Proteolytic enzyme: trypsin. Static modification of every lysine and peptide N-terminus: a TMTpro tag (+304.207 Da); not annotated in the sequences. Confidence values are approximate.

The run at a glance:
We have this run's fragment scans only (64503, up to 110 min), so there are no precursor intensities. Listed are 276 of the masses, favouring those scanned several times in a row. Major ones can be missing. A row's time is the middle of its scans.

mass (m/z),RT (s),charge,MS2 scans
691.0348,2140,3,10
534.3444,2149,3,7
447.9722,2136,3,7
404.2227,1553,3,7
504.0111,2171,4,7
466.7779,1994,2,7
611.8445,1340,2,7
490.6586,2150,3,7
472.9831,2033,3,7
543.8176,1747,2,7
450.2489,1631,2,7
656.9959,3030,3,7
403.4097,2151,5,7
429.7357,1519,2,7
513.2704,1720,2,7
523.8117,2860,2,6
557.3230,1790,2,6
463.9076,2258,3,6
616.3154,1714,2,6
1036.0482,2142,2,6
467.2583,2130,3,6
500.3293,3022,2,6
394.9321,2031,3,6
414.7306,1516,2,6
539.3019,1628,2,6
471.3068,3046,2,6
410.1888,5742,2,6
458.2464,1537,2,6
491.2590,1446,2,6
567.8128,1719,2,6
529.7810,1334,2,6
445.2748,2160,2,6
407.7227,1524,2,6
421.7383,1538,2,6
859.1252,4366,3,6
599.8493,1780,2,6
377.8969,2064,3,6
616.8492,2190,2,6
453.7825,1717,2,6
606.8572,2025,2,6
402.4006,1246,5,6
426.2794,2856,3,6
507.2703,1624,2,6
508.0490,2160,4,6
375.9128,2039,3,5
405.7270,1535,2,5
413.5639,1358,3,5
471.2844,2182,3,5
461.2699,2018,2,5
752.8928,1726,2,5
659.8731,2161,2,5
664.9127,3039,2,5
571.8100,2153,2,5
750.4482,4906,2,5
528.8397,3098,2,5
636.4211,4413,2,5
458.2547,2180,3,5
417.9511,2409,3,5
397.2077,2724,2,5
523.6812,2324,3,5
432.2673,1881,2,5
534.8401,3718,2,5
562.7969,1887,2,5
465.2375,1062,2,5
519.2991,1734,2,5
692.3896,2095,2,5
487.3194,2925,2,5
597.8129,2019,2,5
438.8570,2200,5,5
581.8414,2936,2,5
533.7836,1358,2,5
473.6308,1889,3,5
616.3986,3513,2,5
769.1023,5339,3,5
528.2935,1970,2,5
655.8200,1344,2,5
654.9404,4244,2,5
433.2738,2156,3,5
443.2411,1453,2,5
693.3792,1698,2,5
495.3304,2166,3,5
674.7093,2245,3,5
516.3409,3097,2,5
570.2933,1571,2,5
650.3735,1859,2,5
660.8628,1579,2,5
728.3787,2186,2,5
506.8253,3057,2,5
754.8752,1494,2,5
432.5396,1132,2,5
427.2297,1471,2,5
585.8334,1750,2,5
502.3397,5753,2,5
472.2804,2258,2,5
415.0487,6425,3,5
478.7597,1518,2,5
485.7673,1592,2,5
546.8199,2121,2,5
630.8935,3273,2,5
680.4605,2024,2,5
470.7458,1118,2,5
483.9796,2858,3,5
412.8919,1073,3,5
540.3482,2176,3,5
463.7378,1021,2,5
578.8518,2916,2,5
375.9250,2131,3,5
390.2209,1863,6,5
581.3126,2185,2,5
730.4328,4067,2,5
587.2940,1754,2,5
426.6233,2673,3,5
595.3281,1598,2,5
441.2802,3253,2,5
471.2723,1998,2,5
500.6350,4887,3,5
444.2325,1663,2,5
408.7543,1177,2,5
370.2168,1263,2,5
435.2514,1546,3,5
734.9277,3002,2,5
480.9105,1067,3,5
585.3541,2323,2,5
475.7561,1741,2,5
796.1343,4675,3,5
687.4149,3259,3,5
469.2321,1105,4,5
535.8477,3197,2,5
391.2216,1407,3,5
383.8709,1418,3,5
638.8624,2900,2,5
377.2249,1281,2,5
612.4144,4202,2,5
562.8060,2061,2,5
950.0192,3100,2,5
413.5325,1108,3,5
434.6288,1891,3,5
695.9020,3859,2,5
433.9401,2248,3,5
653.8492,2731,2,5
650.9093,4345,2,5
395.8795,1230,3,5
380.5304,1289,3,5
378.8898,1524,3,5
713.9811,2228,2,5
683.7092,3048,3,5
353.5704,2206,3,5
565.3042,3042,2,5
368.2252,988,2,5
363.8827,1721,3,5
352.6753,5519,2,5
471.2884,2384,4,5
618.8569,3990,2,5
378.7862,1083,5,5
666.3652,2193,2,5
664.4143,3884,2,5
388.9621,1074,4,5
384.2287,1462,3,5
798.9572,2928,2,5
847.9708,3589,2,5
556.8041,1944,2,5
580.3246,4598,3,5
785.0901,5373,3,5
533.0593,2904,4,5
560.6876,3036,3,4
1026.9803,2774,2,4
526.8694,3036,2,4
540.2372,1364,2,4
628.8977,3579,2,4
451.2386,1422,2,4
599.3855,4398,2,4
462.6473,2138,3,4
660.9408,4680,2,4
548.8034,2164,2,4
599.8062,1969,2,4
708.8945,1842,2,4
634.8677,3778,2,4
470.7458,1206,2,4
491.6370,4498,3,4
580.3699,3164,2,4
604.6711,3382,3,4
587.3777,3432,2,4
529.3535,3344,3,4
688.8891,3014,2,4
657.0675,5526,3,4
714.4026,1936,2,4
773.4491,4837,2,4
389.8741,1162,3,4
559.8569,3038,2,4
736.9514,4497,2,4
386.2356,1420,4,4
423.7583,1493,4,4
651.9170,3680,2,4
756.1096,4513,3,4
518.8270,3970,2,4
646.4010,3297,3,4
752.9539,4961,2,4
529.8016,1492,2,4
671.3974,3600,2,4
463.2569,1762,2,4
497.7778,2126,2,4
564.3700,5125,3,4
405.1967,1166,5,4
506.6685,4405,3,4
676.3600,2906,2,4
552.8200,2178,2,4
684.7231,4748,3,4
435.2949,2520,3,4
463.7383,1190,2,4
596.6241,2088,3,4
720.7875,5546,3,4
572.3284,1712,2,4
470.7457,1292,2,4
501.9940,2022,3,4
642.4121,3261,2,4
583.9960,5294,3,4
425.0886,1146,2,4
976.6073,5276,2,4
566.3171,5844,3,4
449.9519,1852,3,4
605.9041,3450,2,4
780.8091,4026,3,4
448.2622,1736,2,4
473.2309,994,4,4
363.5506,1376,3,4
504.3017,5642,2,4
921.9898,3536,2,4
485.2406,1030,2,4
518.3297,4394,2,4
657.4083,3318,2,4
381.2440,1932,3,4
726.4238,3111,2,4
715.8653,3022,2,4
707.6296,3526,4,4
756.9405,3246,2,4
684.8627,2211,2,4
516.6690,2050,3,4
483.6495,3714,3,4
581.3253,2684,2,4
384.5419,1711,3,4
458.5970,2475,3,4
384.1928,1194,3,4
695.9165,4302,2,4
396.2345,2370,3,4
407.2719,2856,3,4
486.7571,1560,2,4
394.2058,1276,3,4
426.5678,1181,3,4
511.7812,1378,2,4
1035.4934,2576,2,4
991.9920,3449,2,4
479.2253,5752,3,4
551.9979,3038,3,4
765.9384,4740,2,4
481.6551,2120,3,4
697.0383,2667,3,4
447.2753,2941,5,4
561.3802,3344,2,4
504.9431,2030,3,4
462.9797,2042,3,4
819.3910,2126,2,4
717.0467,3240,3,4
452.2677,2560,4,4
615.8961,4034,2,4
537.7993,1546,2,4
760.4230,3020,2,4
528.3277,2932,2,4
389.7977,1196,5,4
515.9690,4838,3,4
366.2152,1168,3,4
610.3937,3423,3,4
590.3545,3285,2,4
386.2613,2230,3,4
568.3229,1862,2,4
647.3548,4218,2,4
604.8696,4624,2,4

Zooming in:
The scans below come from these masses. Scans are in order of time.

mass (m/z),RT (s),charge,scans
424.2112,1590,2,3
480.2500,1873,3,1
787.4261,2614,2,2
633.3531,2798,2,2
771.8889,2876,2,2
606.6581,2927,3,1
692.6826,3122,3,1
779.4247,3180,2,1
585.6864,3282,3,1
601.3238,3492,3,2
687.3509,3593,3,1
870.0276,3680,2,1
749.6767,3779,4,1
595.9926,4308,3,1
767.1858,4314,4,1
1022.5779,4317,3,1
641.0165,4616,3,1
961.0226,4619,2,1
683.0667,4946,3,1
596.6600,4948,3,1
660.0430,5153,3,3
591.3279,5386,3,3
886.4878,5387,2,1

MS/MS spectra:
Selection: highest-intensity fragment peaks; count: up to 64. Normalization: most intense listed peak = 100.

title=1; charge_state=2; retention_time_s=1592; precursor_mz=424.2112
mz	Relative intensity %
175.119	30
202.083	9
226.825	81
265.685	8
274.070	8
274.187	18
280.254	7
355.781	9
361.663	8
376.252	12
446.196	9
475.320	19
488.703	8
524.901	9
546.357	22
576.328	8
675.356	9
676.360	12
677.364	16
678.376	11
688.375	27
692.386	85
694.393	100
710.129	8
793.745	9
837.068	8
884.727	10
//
Identified fragments: -
Best candidate: no peptide assigned

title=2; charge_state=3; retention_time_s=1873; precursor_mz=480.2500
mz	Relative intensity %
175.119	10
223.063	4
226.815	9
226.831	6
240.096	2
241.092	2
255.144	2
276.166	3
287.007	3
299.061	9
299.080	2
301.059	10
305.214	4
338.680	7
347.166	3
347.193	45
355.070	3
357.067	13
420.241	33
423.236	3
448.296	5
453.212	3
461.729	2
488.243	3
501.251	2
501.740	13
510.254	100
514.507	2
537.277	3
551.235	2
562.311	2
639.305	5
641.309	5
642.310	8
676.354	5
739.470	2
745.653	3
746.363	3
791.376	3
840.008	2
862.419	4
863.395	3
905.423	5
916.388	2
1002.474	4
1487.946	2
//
Identified fragments: 175.119 [y1 +R] | 276.166 [y2 +T] | 423.236 [y3 +F] | 347.193 [y5++ +NR] | 461.729 [y7++ +ND] | 510.254 [y8++ +P] | 420.241 [b1 +D] | 746.363 [b4 +PND] | 562.311 [y4-NH3] | 676.354 [y5-NH3] | 338.680 [y5-NH3++] | 791.376 [y6-NH3] | 905.423 [y7-NH3] | 453.212 [y7-NH3++] | 1002.474 [y8-NH3] | 501.251 [y8-H2O++] | 501.740 [y8-NH3++] | 305.214 [cleaved tag]
Best candidate: DPNDNRFTR (0.95)

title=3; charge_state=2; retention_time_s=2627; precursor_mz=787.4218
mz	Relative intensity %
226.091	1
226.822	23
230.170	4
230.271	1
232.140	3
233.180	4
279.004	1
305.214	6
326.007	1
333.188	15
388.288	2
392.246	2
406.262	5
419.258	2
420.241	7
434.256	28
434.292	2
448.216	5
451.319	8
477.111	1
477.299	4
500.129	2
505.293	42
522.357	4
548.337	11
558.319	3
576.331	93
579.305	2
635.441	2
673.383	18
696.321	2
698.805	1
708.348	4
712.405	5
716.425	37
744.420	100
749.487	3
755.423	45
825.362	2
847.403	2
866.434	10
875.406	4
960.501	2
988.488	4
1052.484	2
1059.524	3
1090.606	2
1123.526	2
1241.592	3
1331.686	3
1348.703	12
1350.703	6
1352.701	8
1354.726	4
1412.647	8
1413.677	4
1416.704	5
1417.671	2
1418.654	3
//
Identified fragments: 451.319 [y1 +K] | 522.357 [y2 +A] | 635.441 [y3 +L] | 749.487 [y4 +N] | 420.241 [b1 +D] | 696.321 [b3 +M[+15.9949]E] | 825.362 [b4 +E] | 1052.484 [b6 +NL] | 1123.526 [b7 +A] | 434.292 [y1-NH3] | 1090.606 [y7-CH4SO] | 875.406 [b5-CH4SO] | 988.488 [b6-CH4SO] | 1059.524 [b7-CH4SO] | 392.246 [a1] | 755.423 [precursor-CH4SO++] | 305.214 [cleaved tag]
Best candidate: DM[+15.9949]EENLAK (0.90)

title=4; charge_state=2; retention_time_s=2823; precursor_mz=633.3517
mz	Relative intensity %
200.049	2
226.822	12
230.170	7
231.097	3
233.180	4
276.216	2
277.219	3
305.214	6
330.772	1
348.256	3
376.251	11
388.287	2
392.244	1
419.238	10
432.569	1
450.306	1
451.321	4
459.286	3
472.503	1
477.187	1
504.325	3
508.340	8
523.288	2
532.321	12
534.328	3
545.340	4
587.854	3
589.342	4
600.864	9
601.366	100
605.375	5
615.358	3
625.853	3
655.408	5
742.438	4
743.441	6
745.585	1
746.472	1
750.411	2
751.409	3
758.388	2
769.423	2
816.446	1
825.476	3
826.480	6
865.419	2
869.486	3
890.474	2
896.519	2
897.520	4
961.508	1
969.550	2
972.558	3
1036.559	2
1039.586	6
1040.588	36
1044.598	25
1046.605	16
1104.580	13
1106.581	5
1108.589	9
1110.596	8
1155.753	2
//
Identified fragments: -
Best candidate: none found

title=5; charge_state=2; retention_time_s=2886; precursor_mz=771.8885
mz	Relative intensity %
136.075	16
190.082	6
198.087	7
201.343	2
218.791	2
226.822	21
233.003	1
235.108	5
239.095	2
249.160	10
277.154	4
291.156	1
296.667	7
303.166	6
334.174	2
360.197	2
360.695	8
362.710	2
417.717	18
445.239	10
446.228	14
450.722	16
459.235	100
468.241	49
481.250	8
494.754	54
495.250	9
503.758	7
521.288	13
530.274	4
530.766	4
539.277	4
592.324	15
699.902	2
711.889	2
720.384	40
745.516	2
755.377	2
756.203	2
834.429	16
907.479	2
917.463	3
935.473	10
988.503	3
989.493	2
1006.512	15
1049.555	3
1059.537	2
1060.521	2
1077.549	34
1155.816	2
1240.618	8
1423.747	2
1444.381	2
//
Identified fragments: 190.082 [y2 +GN] | 303.166 [y3 +I] | 521.288 [b2 +TD] | 592.324 [b3 +A] | 720.384 [b4 +Q] | 834.429 [b5 +N] | 935.473 [b6 +T] | 1006.512 [b7 +A] | 1077.549 [b8 +A] | 1240.618 [b9 +Y] | 917.463 [b6-H2O] | 988.503 [b7-H2O] | 989.493 [b7-NH3] | 1059.537 [b8-H2O] | 1060.521 [b8-NH3] | 907.479 [a6] | 1049.555 [a8] | 334.174 [int(YIG)] | 136.075 [imm Y]
Best candidate: TDAQNTAAYIGN (0.99)

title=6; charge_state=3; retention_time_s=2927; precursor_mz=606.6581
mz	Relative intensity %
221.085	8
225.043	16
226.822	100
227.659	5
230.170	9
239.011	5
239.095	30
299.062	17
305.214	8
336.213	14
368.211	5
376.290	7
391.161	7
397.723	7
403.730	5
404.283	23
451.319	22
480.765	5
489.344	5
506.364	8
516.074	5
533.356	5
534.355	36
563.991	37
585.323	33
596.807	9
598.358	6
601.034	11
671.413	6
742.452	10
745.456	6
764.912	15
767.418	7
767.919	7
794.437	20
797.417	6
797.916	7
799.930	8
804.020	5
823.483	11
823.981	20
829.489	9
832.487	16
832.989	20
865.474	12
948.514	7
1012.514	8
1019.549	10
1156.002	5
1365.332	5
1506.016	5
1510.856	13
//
Identified fragments: 451.319 [y1 +K] | 598.358 [y2 +M[+15.9949]] | 368.211 [y3++ +H] | 403.730 [y4++ +A] | 404.283 [b1 +V] | 794.437 [b4 +FQD] | 865.474 [b5 +A] | 1012.514 [b6 +M[+15.9949]] | 534.355 [y2-CH4SO] | 671.413 [y3-CH4SO] | 336.213 [y3-CH4SO++] | 742.452 [y4-CH4SO] | 948.514 [b6-CH4SO] | 1019.549 [b7-CH4SO] | 376.290 [a1] | 585.323 [precursor-CH4SO+++] | 305.214 [cleaved tag]
Best candidate: VFQDAM[+15.9949]AHM[+15.9949]K (0.99)

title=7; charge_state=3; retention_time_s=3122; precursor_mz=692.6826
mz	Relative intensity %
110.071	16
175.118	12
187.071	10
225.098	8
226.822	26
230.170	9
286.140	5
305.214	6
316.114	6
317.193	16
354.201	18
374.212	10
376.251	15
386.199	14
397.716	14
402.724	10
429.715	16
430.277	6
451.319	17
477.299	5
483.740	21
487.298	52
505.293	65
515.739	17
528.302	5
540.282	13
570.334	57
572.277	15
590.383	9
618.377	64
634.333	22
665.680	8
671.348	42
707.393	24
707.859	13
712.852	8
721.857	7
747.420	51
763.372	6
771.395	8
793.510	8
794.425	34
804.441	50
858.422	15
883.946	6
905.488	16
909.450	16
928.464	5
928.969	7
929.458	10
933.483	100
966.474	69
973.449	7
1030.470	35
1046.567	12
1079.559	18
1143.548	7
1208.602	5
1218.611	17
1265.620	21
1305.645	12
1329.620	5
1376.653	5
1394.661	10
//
Identified fragments: 175.118 [y1 +R] | 317.193 [y3 +AA] | 430.277 [y4 +L] | 487.298 [y5 +G] | 634.333 [y6 +M[+15.9949]] | 771.395 [y7 +H] | 386.199 [y7++] | 858.422 [y8 +S] | 429.715 [y8++] | 973.449 [y9 +D] | 1030.470 [y10 +G] | 515.739 [y10++] | 1143.548 [y11 +I] | 572.277 [y11++] | 1329.620 [y13 +GE] | 376.251 [b1 +A] | 505.293 [b2 +E] | 618.377 [b3 +I] | 747.420 [b4 +E] | 804.441 [b5 +G] | 933.483 [b6 +E] | 1046.567 [b7 +I] | 1218.611 [b9 +GD] | 1305.645 [b10 +S] | 721.857 [b11++ +H] | 570.334 [y6-CH4SO] | 707.393 [y7-CH4SO] | 354.201 [y7-CH4SO++] | 794.425 [y8-CH4SO] | 397.716 [y8-CH4SO++] | 909.450 [y9-CH4SO] | 966.474 [y10-CH4SO] | 483.740 [y10-CH4SO++] | 1079.559 [y11-CH4SO] | 540.282 [y11-CH4SO++] | 1208.602 [y12-CH4SO] | 1265.620 [y13-CH4SO] | 1394.661 [y14-CH4SO] | 712.852 [b11-H2O++] | 477.299 [a2] | 590.383 [a3] | 905.488 [a6] | 671.348 [precursor-CH4SO+++] | 187.071 [int(EG)] | 225.098 [int(SH)] | 286.140 [int(IGD)] | 316.114 [int(EGE)] | 110.071 [imm H] | 305.214 [cleaved tag]
Best candidate: AEIEGEIGDSHM[+15.9949]GLAAR (0.99)

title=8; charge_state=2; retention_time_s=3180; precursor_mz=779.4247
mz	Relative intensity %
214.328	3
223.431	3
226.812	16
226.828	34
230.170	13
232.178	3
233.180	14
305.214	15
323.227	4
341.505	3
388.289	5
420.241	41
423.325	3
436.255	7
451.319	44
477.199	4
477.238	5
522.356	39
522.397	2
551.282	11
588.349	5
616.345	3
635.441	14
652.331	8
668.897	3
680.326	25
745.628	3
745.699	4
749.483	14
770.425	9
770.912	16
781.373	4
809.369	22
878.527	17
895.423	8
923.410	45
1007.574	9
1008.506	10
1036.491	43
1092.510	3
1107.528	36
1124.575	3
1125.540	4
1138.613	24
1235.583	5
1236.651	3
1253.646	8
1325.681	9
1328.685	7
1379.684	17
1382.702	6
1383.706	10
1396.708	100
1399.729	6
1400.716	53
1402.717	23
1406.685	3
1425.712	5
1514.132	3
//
Compared with scan 3, this peptide measures about 15.99 Da lighter. Shared peaks include scan 3's b1, y1, y2, y3 and y4. Moved by the same mass: scan 3's b3 to 680.326, b4 to 809.369, b6 to 1036.491, b7 to 1107.528.
Identified fragments: 451.319 [y1 +K] | 522.356 [y2 +A] | 635.441 [y3 +L] | 749.483 [y4 +N] | 878.527 [y5 +E] | 1007.574 [y6 +E] | 1138.613 [y7 +M] | 420.241 [b1 +D] | 551.282 [b2 +M] | 680.326 [b3 +E] | 809.369 [b4 +E] | 923.410 [b5 +N] | 1036.491 [b6 +L] | 1107.528 [b7 +A] | 652.331 [a3] | 781.373 [a4] | 1008.506 [a6] | 770.425 [precursor-H2O++] | 770.912 [precursor-NH3++] | 305.214 [cleaved tag]
Best candidate: DMEENLAK (0.99)

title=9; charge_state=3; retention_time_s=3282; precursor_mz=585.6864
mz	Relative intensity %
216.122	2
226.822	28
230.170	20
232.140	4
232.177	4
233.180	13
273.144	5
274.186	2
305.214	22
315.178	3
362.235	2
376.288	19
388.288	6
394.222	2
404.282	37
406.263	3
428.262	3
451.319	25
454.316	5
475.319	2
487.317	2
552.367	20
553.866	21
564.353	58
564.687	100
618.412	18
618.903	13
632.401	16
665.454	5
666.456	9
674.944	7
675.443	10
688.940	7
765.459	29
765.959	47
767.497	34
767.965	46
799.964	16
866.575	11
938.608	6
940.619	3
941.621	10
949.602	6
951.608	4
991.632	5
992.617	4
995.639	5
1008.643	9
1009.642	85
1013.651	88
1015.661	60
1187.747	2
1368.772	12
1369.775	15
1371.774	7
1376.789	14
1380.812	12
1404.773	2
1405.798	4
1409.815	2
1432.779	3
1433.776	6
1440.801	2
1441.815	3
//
Identified fragments: 232.140 [y2 +GR] | 362.235 [b1 +G] | 475.319 [b2 +L] | 454.316 [b3++ +K] | 632.401 [b6++ +ENI] | 688.940 [b7++ +I] | 315.178 [y3-CH4SO] | 428.262 [y4-CH4SO] | 1376.789 [y9-NH3] | 564.353 [precursor-CH4SO+++] | 305.214 [cleaved tag] | 564.687 [precursor-CH4SO+++ isotope]
Best candidate: GLKENIIM[+15.9949]GR (0.90)

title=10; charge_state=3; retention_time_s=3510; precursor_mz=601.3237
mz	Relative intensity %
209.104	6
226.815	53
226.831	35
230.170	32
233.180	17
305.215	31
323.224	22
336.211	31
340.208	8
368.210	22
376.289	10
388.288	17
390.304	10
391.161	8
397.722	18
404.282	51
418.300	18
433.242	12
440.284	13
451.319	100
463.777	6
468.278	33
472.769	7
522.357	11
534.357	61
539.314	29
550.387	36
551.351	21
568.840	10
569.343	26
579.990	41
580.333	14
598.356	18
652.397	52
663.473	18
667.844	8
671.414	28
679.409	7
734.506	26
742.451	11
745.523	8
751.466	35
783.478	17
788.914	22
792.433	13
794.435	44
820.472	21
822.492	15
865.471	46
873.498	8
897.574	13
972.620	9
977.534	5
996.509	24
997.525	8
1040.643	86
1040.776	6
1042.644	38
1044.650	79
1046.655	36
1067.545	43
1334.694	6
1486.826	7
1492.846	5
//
Relative to scan 6, the neutral mass is about 16.00 Da lighter. The peaks in common include that scan's b1, b4, b5, y1, y2 and y3++. Moved by the same mass: scan 6's b6 to 996.509.
Identified fragments: 451.319 [y1 +K] | 598.356 [y2 +M[+15.9949]] | 368.210 [y3++ +H] | 404.282 [b1 +V] | 551.351 [b2 +F] | 679.409 [b3 +Q] | 794.435 [b4 +D] | 865.471 [b5 +A] | 996.509 [b6 +M] | 1067.545 [b7 +A] | 534.357 [y2-CH4SO] | 671.414 [y3-CH4SO] | 336.211 [y3-CH4SO++] | 742.451 [y4-CH4SO] | 376.289 [a1] | 579.990 [precursor-CH4SO+++] | 391.161 [int(FQD)] | 305.215 [cleaved tag]
Best candidate: VFQDAMAHM[+15.9949]K (0.99)

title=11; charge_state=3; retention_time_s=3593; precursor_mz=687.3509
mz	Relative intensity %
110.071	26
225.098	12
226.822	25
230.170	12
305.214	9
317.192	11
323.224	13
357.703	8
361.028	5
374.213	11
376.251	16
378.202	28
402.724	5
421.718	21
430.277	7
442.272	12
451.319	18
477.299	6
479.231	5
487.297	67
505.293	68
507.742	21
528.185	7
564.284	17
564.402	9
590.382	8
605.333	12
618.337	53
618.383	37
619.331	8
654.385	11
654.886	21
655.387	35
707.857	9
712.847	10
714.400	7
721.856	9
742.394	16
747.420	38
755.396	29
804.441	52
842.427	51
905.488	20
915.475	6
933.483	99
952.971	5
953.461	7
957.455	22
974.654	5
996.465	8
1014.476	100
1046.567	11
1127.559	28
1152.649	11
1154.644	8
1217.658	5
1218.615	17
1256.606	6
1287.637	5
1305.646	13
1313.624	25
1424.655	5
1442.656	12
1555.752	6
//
Against scan 7, this peptide measures about 16.00 Da lighter. Recurring here: that scan's b6, b7, b9, b10, b11++, y3, y4 and y5. Moved by the same mass, divided by the ion's charge: that scan's y6 to 618.337, y7 to 755.396, y7++ to 378.202, y8 to 842.427, y8++ to 421.718.
Identified fragments: 317.192 [y3 +AAR] | 430.277 [y4 +L] | 487.297 [y5 +G] | 618.337 [y6 +M] | 755.396 [y7 +H] | 378.202 [y7++] | 842.427 [y8 +S] | 421.718 [y8++] | 957.455 [y9 +D] | 479.231 [y9++] | 1014.476 [y10 +G] | 507.742 [y10++] | 1127.559 [y11 +I] | 564.284 [y11++] | 1256.606 [y12 +E] | 1313.624 [y13 +G] | 1442.656 [y14 +E] | 1555.752 [y15 +I] | 376.251 [b1 +A] | 505.293 [b2 +E] | 618.383 [b3 +I] | 747.420 [b4 +E] | 804.441 [b5 +G] | 933.483 [b6 +E] | 1046.567 [b7 +I] | 1218.615 [b9 +GD] | 1305.646 [b10 +S] | 721.856 [b11++ +H] | 996.465 [y10-H2O] | 1424.655 [y14-H2O] | 915.475 [b6-H2O] | 1287.637 [b10-H2O] | 712.847 [b11-H2O++] | 477.299 [a2] | 590.382 [a3] | 905.488 [a6] | 225.098 [int(SH)] | 110.071 [imm H] | 305.214 [cleaved tag]
Best candidate: AEIEGEIGDSHMGLAAR (0.99)

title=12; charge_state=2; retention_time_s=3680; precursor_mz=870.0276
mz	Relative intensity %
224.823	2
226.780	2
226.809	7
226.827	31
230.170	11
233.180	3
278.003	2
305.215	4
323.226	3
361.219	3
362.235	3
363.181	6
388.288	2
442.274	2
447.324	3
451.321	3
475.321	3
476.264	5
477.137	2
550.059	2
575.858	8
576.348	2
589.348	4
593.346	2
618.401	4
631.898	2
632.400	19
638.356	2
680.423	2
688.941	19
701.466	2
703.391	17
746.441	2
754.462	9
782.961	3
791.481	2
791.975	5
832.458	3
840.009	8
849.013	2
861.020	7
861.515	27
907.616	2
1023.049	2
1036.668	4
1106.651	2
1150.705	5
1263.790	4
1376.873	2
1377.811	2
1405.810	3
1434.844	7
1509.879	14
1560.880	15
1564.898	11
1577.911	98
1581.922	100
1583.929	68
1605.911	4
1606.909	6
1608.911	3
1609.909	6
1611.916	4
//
Relative to scan 9, the neutral mass is about 16.00 Da lighter. The peaks in common include scan 9's b1, b2, b6++ and b7++.
Identified fragments: 363.181 [y3 +MGR] | 476.264 [y4 +I] | 589.348 [y5 +I] | 703.391 [y6 +N] | 1377.811 [y9 +LKE] | 362.235 [b1 +G] | 475.321 [b2 +L] | 907.616 [b3 +K] | 1036.668 [b4 +E] | 1150.705 [b5 +N] | 575.858 [b5++] | 1263.790 [b6 +I] | 632.400 [b6++] | 1376.873 [b7 +I] | 688.941 [b7++] | 754.462 [b8++ +M] | 680.423 [b7-NH3++] | 447.324 [a2] | 861.020 [precursor-H2O++] | 861.515 [precursor-NH3++] | 305.215 [cleaved tag]
Best candidate: GLKENIIMGR (0.99)

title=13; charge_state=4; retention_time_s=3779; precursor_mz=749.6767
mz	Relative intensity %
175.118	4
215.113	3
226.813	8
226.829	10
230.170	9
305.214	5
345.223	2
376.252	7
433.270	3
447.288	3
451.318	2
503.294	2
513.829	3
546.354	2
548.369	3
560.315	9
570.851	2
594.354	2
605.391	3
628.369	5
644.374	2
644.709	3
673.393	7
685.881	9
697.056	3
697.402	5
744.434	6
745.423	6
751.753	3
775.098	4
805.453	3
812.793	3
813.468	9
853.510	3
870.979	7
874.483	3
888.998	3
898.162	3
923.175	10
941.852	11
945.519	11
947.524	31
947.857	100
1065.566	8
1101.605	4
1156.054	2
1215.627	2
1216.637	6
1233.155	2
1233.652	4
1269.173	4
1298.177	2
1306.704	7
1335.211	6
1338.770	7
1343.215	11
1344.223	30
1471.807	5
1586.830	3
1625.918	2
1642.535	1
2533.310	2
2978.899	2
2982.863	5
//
Identified fragments: 175.118 [y1 +R] | 345.223 [y3 +LG] | 503.294 [y5 +AS] | 560.315 [y6 +G] | 673.393 [y7 +L] | 744.434 [y8 +A] | 1065.566 [y11 +SAY] | 1625.918 [y13 +QK] | 813.468 [y13++] | 870.979 [y14++ +D] | 376.252 [b1 +A] | 447.288 [b2 +A] | 594.354 [b3 +F] | 513.829 [b4++ +K] | 570.851 [b5++ +N] | 628.369 [b6++ +D] | 685.881 [b7++ +D] | 644.374 [b9+++ +QK] | 697.056 [b11+++ +SA] | 775.098 [b13+++ +YA] | 812.793 [b14+++ +L] | 215.113 [y2-NH3] | 745.423 [precursor-NH3++++] | 305.214 [cleaved tag] | 644.709 [b9+++ isotope]
Best candidate: AAFKNDDQKSAYALGASLGR (0.99)

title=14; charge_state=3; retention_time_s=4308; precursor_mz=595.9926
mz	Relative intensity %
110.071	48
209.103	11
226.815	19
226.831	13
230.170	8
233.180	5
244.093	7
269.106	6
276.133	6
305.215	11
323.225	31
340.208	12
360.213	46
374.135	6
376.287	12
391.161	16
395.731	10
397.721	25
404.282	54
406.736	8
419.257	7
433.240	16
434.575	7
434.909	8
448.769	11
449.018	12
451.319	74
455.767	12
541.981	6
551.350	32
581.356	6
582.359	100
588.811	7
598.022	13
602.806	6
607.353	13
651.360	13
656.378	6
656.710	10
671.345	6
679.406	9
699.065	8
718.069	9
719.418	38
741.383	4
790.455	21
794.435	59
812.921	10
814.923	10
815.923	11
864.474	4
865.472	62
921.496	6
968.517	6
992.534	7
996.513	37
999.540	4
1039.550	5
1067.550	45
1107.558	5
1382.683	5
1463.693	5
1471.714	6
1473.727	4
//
Against scan 10, this peptide measures about 15.99 Da lighter. Recurring here: that scan's b1, b2, b3, b4, b5, b6, b7 and y1. Moved by the same mass, divided by the ion's charge: that scan's y2 to 582.359, y3++ to 360.213.
Identified fragments: 451.319 [y1 +K] | 582.359 [y2 +M] | 719.418 [y3 +H] | 360.213 [y3++] | 790.455 [y4 +A] | 395.731 [y4++] | 921.496 [y5 +M] | 992.534 [y6 +A] | 1107.558 [y7 +D] | 1382.683 [y9 +FQ] | 404.282 [b1 +V] | 551.350 [b2 +F] | 679.406 [b3 +Q] | 794.435 [b4 +D] | 865.472 [b5 +A] | 996.513 [b6 +M] | 1067.550 [b7 +A] | 602.806 [b8++ +H] | 376.287 [a1] | 968.517 [a6] | 1039.550 [a7] | 209.103 [int(AH)] | 244.093 [int(QD)] | 269.106 [int(HM)] | 276.133 [int(FQ)] | 391.161 [int(FQD)] | 110.071 [imm H] | 305.215 [cleaved tag]
Best candidate: VFQDAMAHMK (0.99)

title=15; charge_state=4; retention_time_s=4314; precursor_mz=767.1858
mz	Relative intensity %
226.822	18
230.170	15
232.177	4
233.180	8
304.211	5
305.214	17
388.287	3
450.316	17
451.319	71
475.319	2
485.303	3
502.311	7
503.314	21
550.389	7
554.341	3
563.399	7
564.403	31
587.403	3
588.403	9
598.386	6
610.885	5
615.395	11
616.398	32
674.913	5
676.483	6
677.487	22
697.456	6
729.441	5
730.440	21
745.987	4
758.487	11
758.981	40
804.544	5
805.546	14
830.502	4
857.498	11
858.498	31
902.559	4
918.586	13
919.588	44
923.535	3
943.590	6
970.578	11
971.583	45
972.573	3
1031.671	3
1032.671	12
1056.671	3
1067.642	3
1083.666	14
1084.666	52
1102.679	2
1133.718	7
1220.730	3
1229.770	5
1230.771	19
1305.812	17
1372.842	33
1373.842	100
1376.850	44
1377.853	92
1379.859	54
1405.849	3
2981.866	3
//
Identified fragments: 451.319 [y1 +K] | 550.389 [y2 +V] | 697.456 [y3 +F] | 554.341 [b5++] | 610.885 [b6++ +I] | 674.913 [b7++ +Q] | 305.214 [cleaved tag]
Best candidate: AANKNIQSFNSGDTVNVFVK (0.90)
Probably co-isolated: PTINQLIK (2+), giving 503.314 [b2] | 564.403 [y2] | 616.398 [b3] | 677.487 [y3] | 730.440 [b4] | 805.546 [y4] | 858.498 [b5] | 919.588 [y5] | 971.583 [b6] | 1032.671 [y6] | 1084.666 [b7] | 1133.718 [y7]

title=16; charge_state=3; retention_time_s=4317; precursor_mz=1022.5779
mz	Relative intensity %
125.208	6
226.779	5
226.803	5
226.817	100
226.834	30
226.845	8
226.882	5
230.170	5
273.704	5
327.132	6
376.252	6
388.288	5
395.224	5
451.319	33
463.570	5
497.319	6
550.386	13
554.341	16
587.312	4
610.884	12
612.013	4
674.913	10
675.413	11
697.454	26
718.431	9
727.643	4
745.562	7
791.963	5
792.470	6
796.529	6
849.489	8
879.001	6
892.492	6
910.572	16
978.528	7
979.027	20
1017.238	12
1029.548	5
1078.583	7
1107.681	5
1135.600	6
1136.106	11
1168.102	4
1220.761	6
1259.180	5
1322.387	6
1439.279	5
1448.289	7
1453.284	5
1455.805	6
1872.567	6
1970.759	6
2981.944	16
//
The same neutral mass as scan 15, at another charge and at about the same time. The peaks in common include that scan's b5++, b6++, b7++, y1, y2 and y3.
Identified fragments: 451.319 [y1 +K] | 550.386 [y2 +V] | 697.454 [y3 +F] | 796.529 [y4 +V] | 910.572 [y5 +N] | 376.252 [b1 +A] | 497.319 [b4++ +ANK] | 1107.681 [b5 +N] | 554.341 [b5++] | 1220.761 [b6 +I] | 610.884 [b6++] | 674.913 [b7++ +Q] | 718.431 [b8++ +S] | 791.963 [b9++ +F] | 892.492 [b11++ +NS] | 978.528 [b13++ +GD] | 1078.583 [b15++ +TV] | 1135.600 [b16++ +N] | 675.413 [b7++ isotope] | 792.470 [b9++ isotope] | 1136.106 [b16++ isotope]
Best candidate: AANKNIQSFNSGDTVNVFVK (0.99)

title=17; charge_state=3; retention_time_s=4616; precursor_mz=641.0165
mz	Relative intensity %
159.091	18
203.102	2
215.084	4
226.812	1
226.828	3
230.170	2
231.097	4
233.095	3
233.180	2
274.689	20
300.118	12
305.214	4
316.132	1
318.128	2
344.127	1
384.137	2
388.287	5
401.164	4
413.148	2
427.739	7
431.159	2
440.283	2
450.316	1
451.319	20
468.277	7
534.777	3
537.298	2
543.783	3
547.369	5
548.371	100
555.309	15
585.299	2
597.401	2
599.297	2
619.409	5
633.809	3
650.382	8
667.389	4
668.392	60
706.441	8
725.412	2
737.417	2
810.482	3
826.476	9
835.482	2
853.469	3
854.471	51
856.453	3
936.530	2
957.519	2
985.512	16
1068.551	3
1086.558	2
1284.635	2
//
Identified fragments: 451.319 [y1 +K] | 548.371 [y2 +P] | 274.689 [y2++] | 619.409 [y3 +A] | 706.441 [y4 +S] | 835.482 [y5 +E] | 936.530 [y6 +T] | 468.277 [b1 +Y] | 555.309 [b2 +S] | 668.392 [b3 +L] | 854.471 [b4 +W] | 985.512 [b5 +M] | 1086.558 [b6 +T] | 537.298 [b2-H2O] | 650.382 [b3-H2O] | 1068.551 [b6-H2O] | 440.283 [a1] | 826.476 [a4] | 957.519 [a5] | 203.102 [int(TE-CO)] | 215.084 [int(MT-H2O)] | 231.097 [int(TE)] | 233.095 [int(MT)] | 318.128 [int(WM)] | 159.091 [imm W] | 305.214 [cleaved tag]
Best candidate: YSLWMTESAPK (0.99)

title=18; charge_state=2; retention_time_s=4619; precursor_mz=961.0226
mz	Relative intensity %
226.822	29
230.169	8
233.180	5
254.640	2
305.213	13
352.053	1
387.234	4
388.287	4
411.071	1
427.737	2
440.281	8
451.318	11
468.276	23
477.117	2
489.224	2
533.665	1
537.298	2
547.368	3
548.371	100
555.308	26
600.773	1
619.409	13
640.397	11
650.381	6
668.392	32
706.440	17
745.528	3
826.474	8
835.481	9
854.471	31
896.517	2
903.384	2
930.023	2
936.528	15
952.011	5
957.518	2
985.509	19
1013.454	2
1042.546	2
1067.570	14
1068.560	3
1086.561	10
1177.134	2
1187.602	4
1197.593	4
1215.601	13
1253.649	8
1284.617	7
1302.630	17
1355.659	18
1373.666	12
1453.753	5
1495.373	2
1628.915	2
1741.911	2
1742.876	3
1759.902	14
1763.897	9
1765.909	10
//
Same neutral mass as scan 17, in a different charge state and at about the same time. Shared peaks include scan 17's b5, b6, y1, y2, y3, y4, y5 and y6.
Identified fragments: 451.318 [y1 +K] | 548.371 [y2 +P] | 619.409 [y3 +A] | 706.440 [y4 +S] | 835.481 [y5 +E] | 936.528 [y6 +T] | 1067.570 [y7 +M] | 1253.649 [y8 +W] | 1453.753 [y10 +SL] | 468.276 [b1 +Y] | 555.308 [b2 +S] | 668.392 [b3 +L] | 854.471 [b4 +W] | 985.509 [b5 +M] | 1086.561 [b6 +T] | 1215.601 [b7 +E] | 1302.630 [b8 +S] | 1373.666 [b9 +A] | 537.298 [b2-H2O] | 650.381 [b3-H2O] | 1197.593 [b7-H2O] | 1284.617 [b8-H2O] | 1355.659 [b9-H2O] | 440.281 [a1] | 640.397 [a3] | 826.474 [a4] | 957.518 [a5] | 1187.602 [a7] | 952.011 [precursor-H2O++] | 305.213 [cleaved tag]
Best candidate: YSLWMTESAPK (0.99)

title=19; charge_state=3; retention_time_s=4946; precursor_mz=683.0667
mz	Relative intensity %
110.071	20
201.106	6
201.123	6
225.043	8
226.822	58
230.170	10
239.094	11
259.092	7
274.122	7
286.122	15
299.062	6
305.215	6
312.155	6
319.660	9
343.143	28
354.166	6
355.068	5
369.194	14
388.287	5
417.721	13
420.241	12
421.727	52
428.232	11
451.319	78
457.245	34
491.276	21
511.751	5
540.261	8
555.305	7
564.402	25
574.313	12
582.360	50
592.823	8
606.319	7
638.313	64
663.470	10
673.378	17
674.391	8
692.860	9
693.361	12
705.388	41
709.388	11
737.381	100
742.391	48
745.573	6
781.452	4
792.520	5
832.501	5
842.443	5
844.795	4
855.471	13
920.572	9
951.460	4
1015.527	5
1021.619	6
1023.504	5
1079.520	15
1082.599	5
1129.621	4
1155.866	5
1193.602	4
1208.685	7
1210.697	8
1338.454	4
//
Identified fragments: 451.319 [y1 +K] | 564.402 [y2 +L] | 663.470 [y3 +V] | 792.520 [y4 +E] | 920.572 [y6 +GA] | 1021.619 [y7 +T] | 420.241 [b1 +D] | 606.319 [b2 +W] | 705.388 [b3 +V] | 842.443 [b4 +H] | 421.727 [b4++] | 457.245 [b5++ +A] | 592.823 [b8++ +LTG] | 692.860 [b10++ +AE] | 742.391 [b11++ +V] | 555.305 [b7-H2O++] | 110.071 [imm H] | 305.215 [cleaved tag] | 693.361 [b10++ isotope]
Best candidate: DWVHALTGAEVLK (0.99)

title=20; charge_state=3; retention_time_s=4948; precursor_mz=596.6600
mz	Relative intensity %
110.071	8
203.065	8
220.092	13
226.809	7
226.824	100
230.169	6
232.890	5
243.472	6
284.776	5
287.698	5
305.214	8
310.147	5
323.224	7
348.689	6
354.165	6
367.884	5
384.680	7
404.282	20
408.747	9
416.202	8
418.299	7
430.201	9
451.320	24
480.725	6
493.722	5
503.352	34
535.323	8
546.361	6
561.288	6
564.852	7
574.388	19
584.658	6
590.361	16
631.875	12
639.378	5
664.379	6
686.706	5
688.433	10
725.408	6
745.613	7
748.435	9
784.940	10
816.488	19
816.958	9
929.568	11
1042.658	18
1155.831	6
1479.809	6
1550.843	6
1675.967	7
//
Identified fragments: 220.092 [y2 +SN] | 430.201 [y7++] | 404.282 [b1 +V] | 503.352 [b2 +V] | 574.388 [b3 +A] | 688.433 [b4 +N] | 816.488 [b5 +Q] | 929.568 [b6 +I] | 1042.658 [b7 +I] | 590.361 [b8++ +H] | 784.940 [b11++ +M[+15.9949]LE] | 203.065 [y2-NH3] | 110.071 [imm H] | 305.214 [cleaved tag]
Best candidate: VVANQIIHM[+15.9949]LESN (0.99)

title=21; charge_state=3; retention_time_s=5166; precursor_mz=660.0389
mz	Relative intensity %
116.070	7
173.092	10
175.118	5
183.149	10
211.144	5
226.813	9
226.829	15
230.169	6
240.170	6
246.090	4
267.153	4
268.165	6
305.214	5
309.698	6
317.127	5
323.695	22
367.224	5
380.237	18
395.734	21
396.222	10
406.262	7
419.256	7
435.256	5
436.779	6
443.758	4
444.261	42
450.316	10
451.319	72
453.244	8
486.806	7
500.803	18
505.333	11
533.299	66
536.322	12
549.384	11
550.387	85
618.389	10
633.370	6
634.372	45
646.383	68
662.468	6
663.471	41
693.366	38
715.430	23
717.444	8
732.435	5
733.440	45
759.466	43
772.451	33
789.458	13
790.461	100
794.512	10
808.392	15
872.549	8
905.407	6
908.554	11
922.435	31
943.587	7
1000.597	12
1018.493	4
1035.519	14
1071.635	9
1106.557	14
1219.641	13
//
Identified fragments: 175.118 [y1 +R] | 693.366 [y6] | 808.392 [y7 +D] | 922.435 [y8 +N] | 1035.519 [y9 +L] | 1106.557 [y10 +A] | 1219.641 [y11 +L] | 419.256 [b1 +N] | 533.299 [b2 +N] | 646.383 [b3 +L] | 759.466 [b4 +I] | 872.549 [b5 +L] | 943.587 [b6 +A] | 905.407 [y8-NH3] | 1018.493 [y9-NH3] | 618.389 [a3] | 305.214 [cleaved tag]
Best candidate: NNLILALNDGSFNLR (0.99)

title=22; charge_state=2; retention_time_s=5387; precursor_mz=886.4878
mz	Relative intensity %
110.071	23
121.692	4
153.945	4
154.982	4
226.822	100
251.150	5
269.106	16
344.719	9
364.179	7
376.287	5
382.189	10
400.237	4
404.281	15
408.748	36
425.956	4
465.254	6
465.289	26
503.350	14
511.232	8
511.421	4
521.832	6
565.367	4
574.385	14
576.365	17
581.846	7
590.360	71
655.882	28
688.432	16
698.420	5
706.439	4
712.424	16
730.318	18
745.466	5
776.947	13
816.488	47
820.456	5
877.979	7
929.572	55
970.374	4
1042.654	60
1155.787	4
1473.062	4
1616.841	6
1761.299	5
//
Relative to scan 20, this peptide measures about 16.00 Da lighter. Shared peaks include scan 20's b1, b2, b3, b4, b5, b6, b7 and b8++. Moved by the same mass, divided by the ion's charge: scan 20's b11++ to 776.947.
Identified fragments: 730.318 [y6] | 404.281 [b1 +V] | 503.350 [b2 +V] | 574.385 [b3 +A] | 688.432 [b4 +N] | 816.488 [b5 +Q] | 929.572 [b6 +I] | 1042.654 [b7 +I] | 590.360 [b8++ +H] | 655.882 [b9++ +M] | 712.424 [b10++ +L] | 776.947 [b11++ +E] | 820.456 [b12++ +S] | 581.846 [b8-NH3++] | 376.287 [a1] | 877.979 [precursor-NH3++] | 251.150 [int(IH)] | 269.106 [int(HM)] | 382.189 [int(IHM)] | 511.232 [int(HMLE)] | 110.071 [imm H]
Best candidate: VVANQIIHMLESN (0.99)

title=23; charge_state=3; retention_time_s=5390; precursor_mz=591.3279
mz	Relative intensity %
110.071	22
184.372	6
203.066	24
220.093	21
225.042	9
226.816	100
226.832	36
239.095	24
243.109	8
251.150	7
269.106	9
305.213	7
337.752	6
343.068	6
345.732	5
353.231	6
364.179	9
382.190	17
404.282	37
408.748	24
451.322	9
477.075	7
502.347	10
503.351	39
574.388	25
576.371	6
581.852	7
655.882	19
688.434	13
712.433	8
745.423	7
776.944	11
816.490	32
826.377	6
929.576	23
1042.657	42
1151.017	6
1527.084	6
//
Same neutral mass as scan 22, at another charge and at about the same time. Shared peaks include scan 22's b2, b3, b4, b5, b6, b7, b9++ and b11++.
Identified fragments: 220.093 [y2 +SN] | 404.282 [b1 +V] | 503.351 [b2 +V] | 574.388 [b3 +A] | 688.434 [b4 +N] | 816.490 [b5 +Q] | 929.576 [b6 +I] | 1042.657 [b7 +I] | 655.882 [b9++ +HM] | 776.944 [b11++ +LE] | 203.066 [y2-NH3] | 826.377 [y7-NH3] | 581.852 [b8-NH3++] | 243.109 [int(NQ)] | 251.150 [int(IH)] | 269.106 [int(HM)] | 382.190 [int(IHM)] | 110.071 [imm H] | 305.213 [cleaved tag]
Best candidate: VVANQIIHMLESN (0.99)

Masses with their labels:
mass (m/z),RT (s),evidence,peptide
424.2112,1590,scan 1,no label
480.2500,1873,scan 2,DPNDNRFTR
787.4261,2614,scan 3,DM[+15.9949]EENLAK
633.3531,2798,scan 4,no label
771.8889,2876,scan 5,TDAQNTAAYIGN
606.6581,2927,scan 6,VFQDAM[+15.9949]AHM[+15.9949]K
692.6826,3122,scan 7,AEIEGEIGDSHM[+15.9949]GLAAR
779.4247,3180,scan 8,DMEENLAK
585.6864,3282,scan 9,GLKENIIM[+15.9949]GR
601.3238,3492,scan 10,VFQDAMAHM[+15.9949]K
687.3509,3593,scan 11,AEIEGEIGDSHMGLAAR
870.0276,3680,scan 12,GLKENIIMGR
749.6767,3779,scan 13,AAFKNDDQKSAYALGASLGR
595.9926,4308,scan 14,VFQDAMAHMK
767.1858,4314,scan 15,AANKNIQSFNSGDTVNVFVK
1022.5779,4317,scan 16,AANKNIQSFNSGDTVNVFVK
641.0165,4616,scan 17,YSLWMTESAPK
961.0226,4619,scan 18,YSLWMTESAPK
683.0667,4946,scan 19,DWVHALTGAEVLK
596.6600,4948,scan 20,VVANQIIHM[+15.9949]LESN
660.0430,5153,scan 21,NNLILALNDGSFNLR
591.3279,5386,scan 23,VVANQIIHMLESN
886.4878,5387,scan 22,VVANQIIHMLESN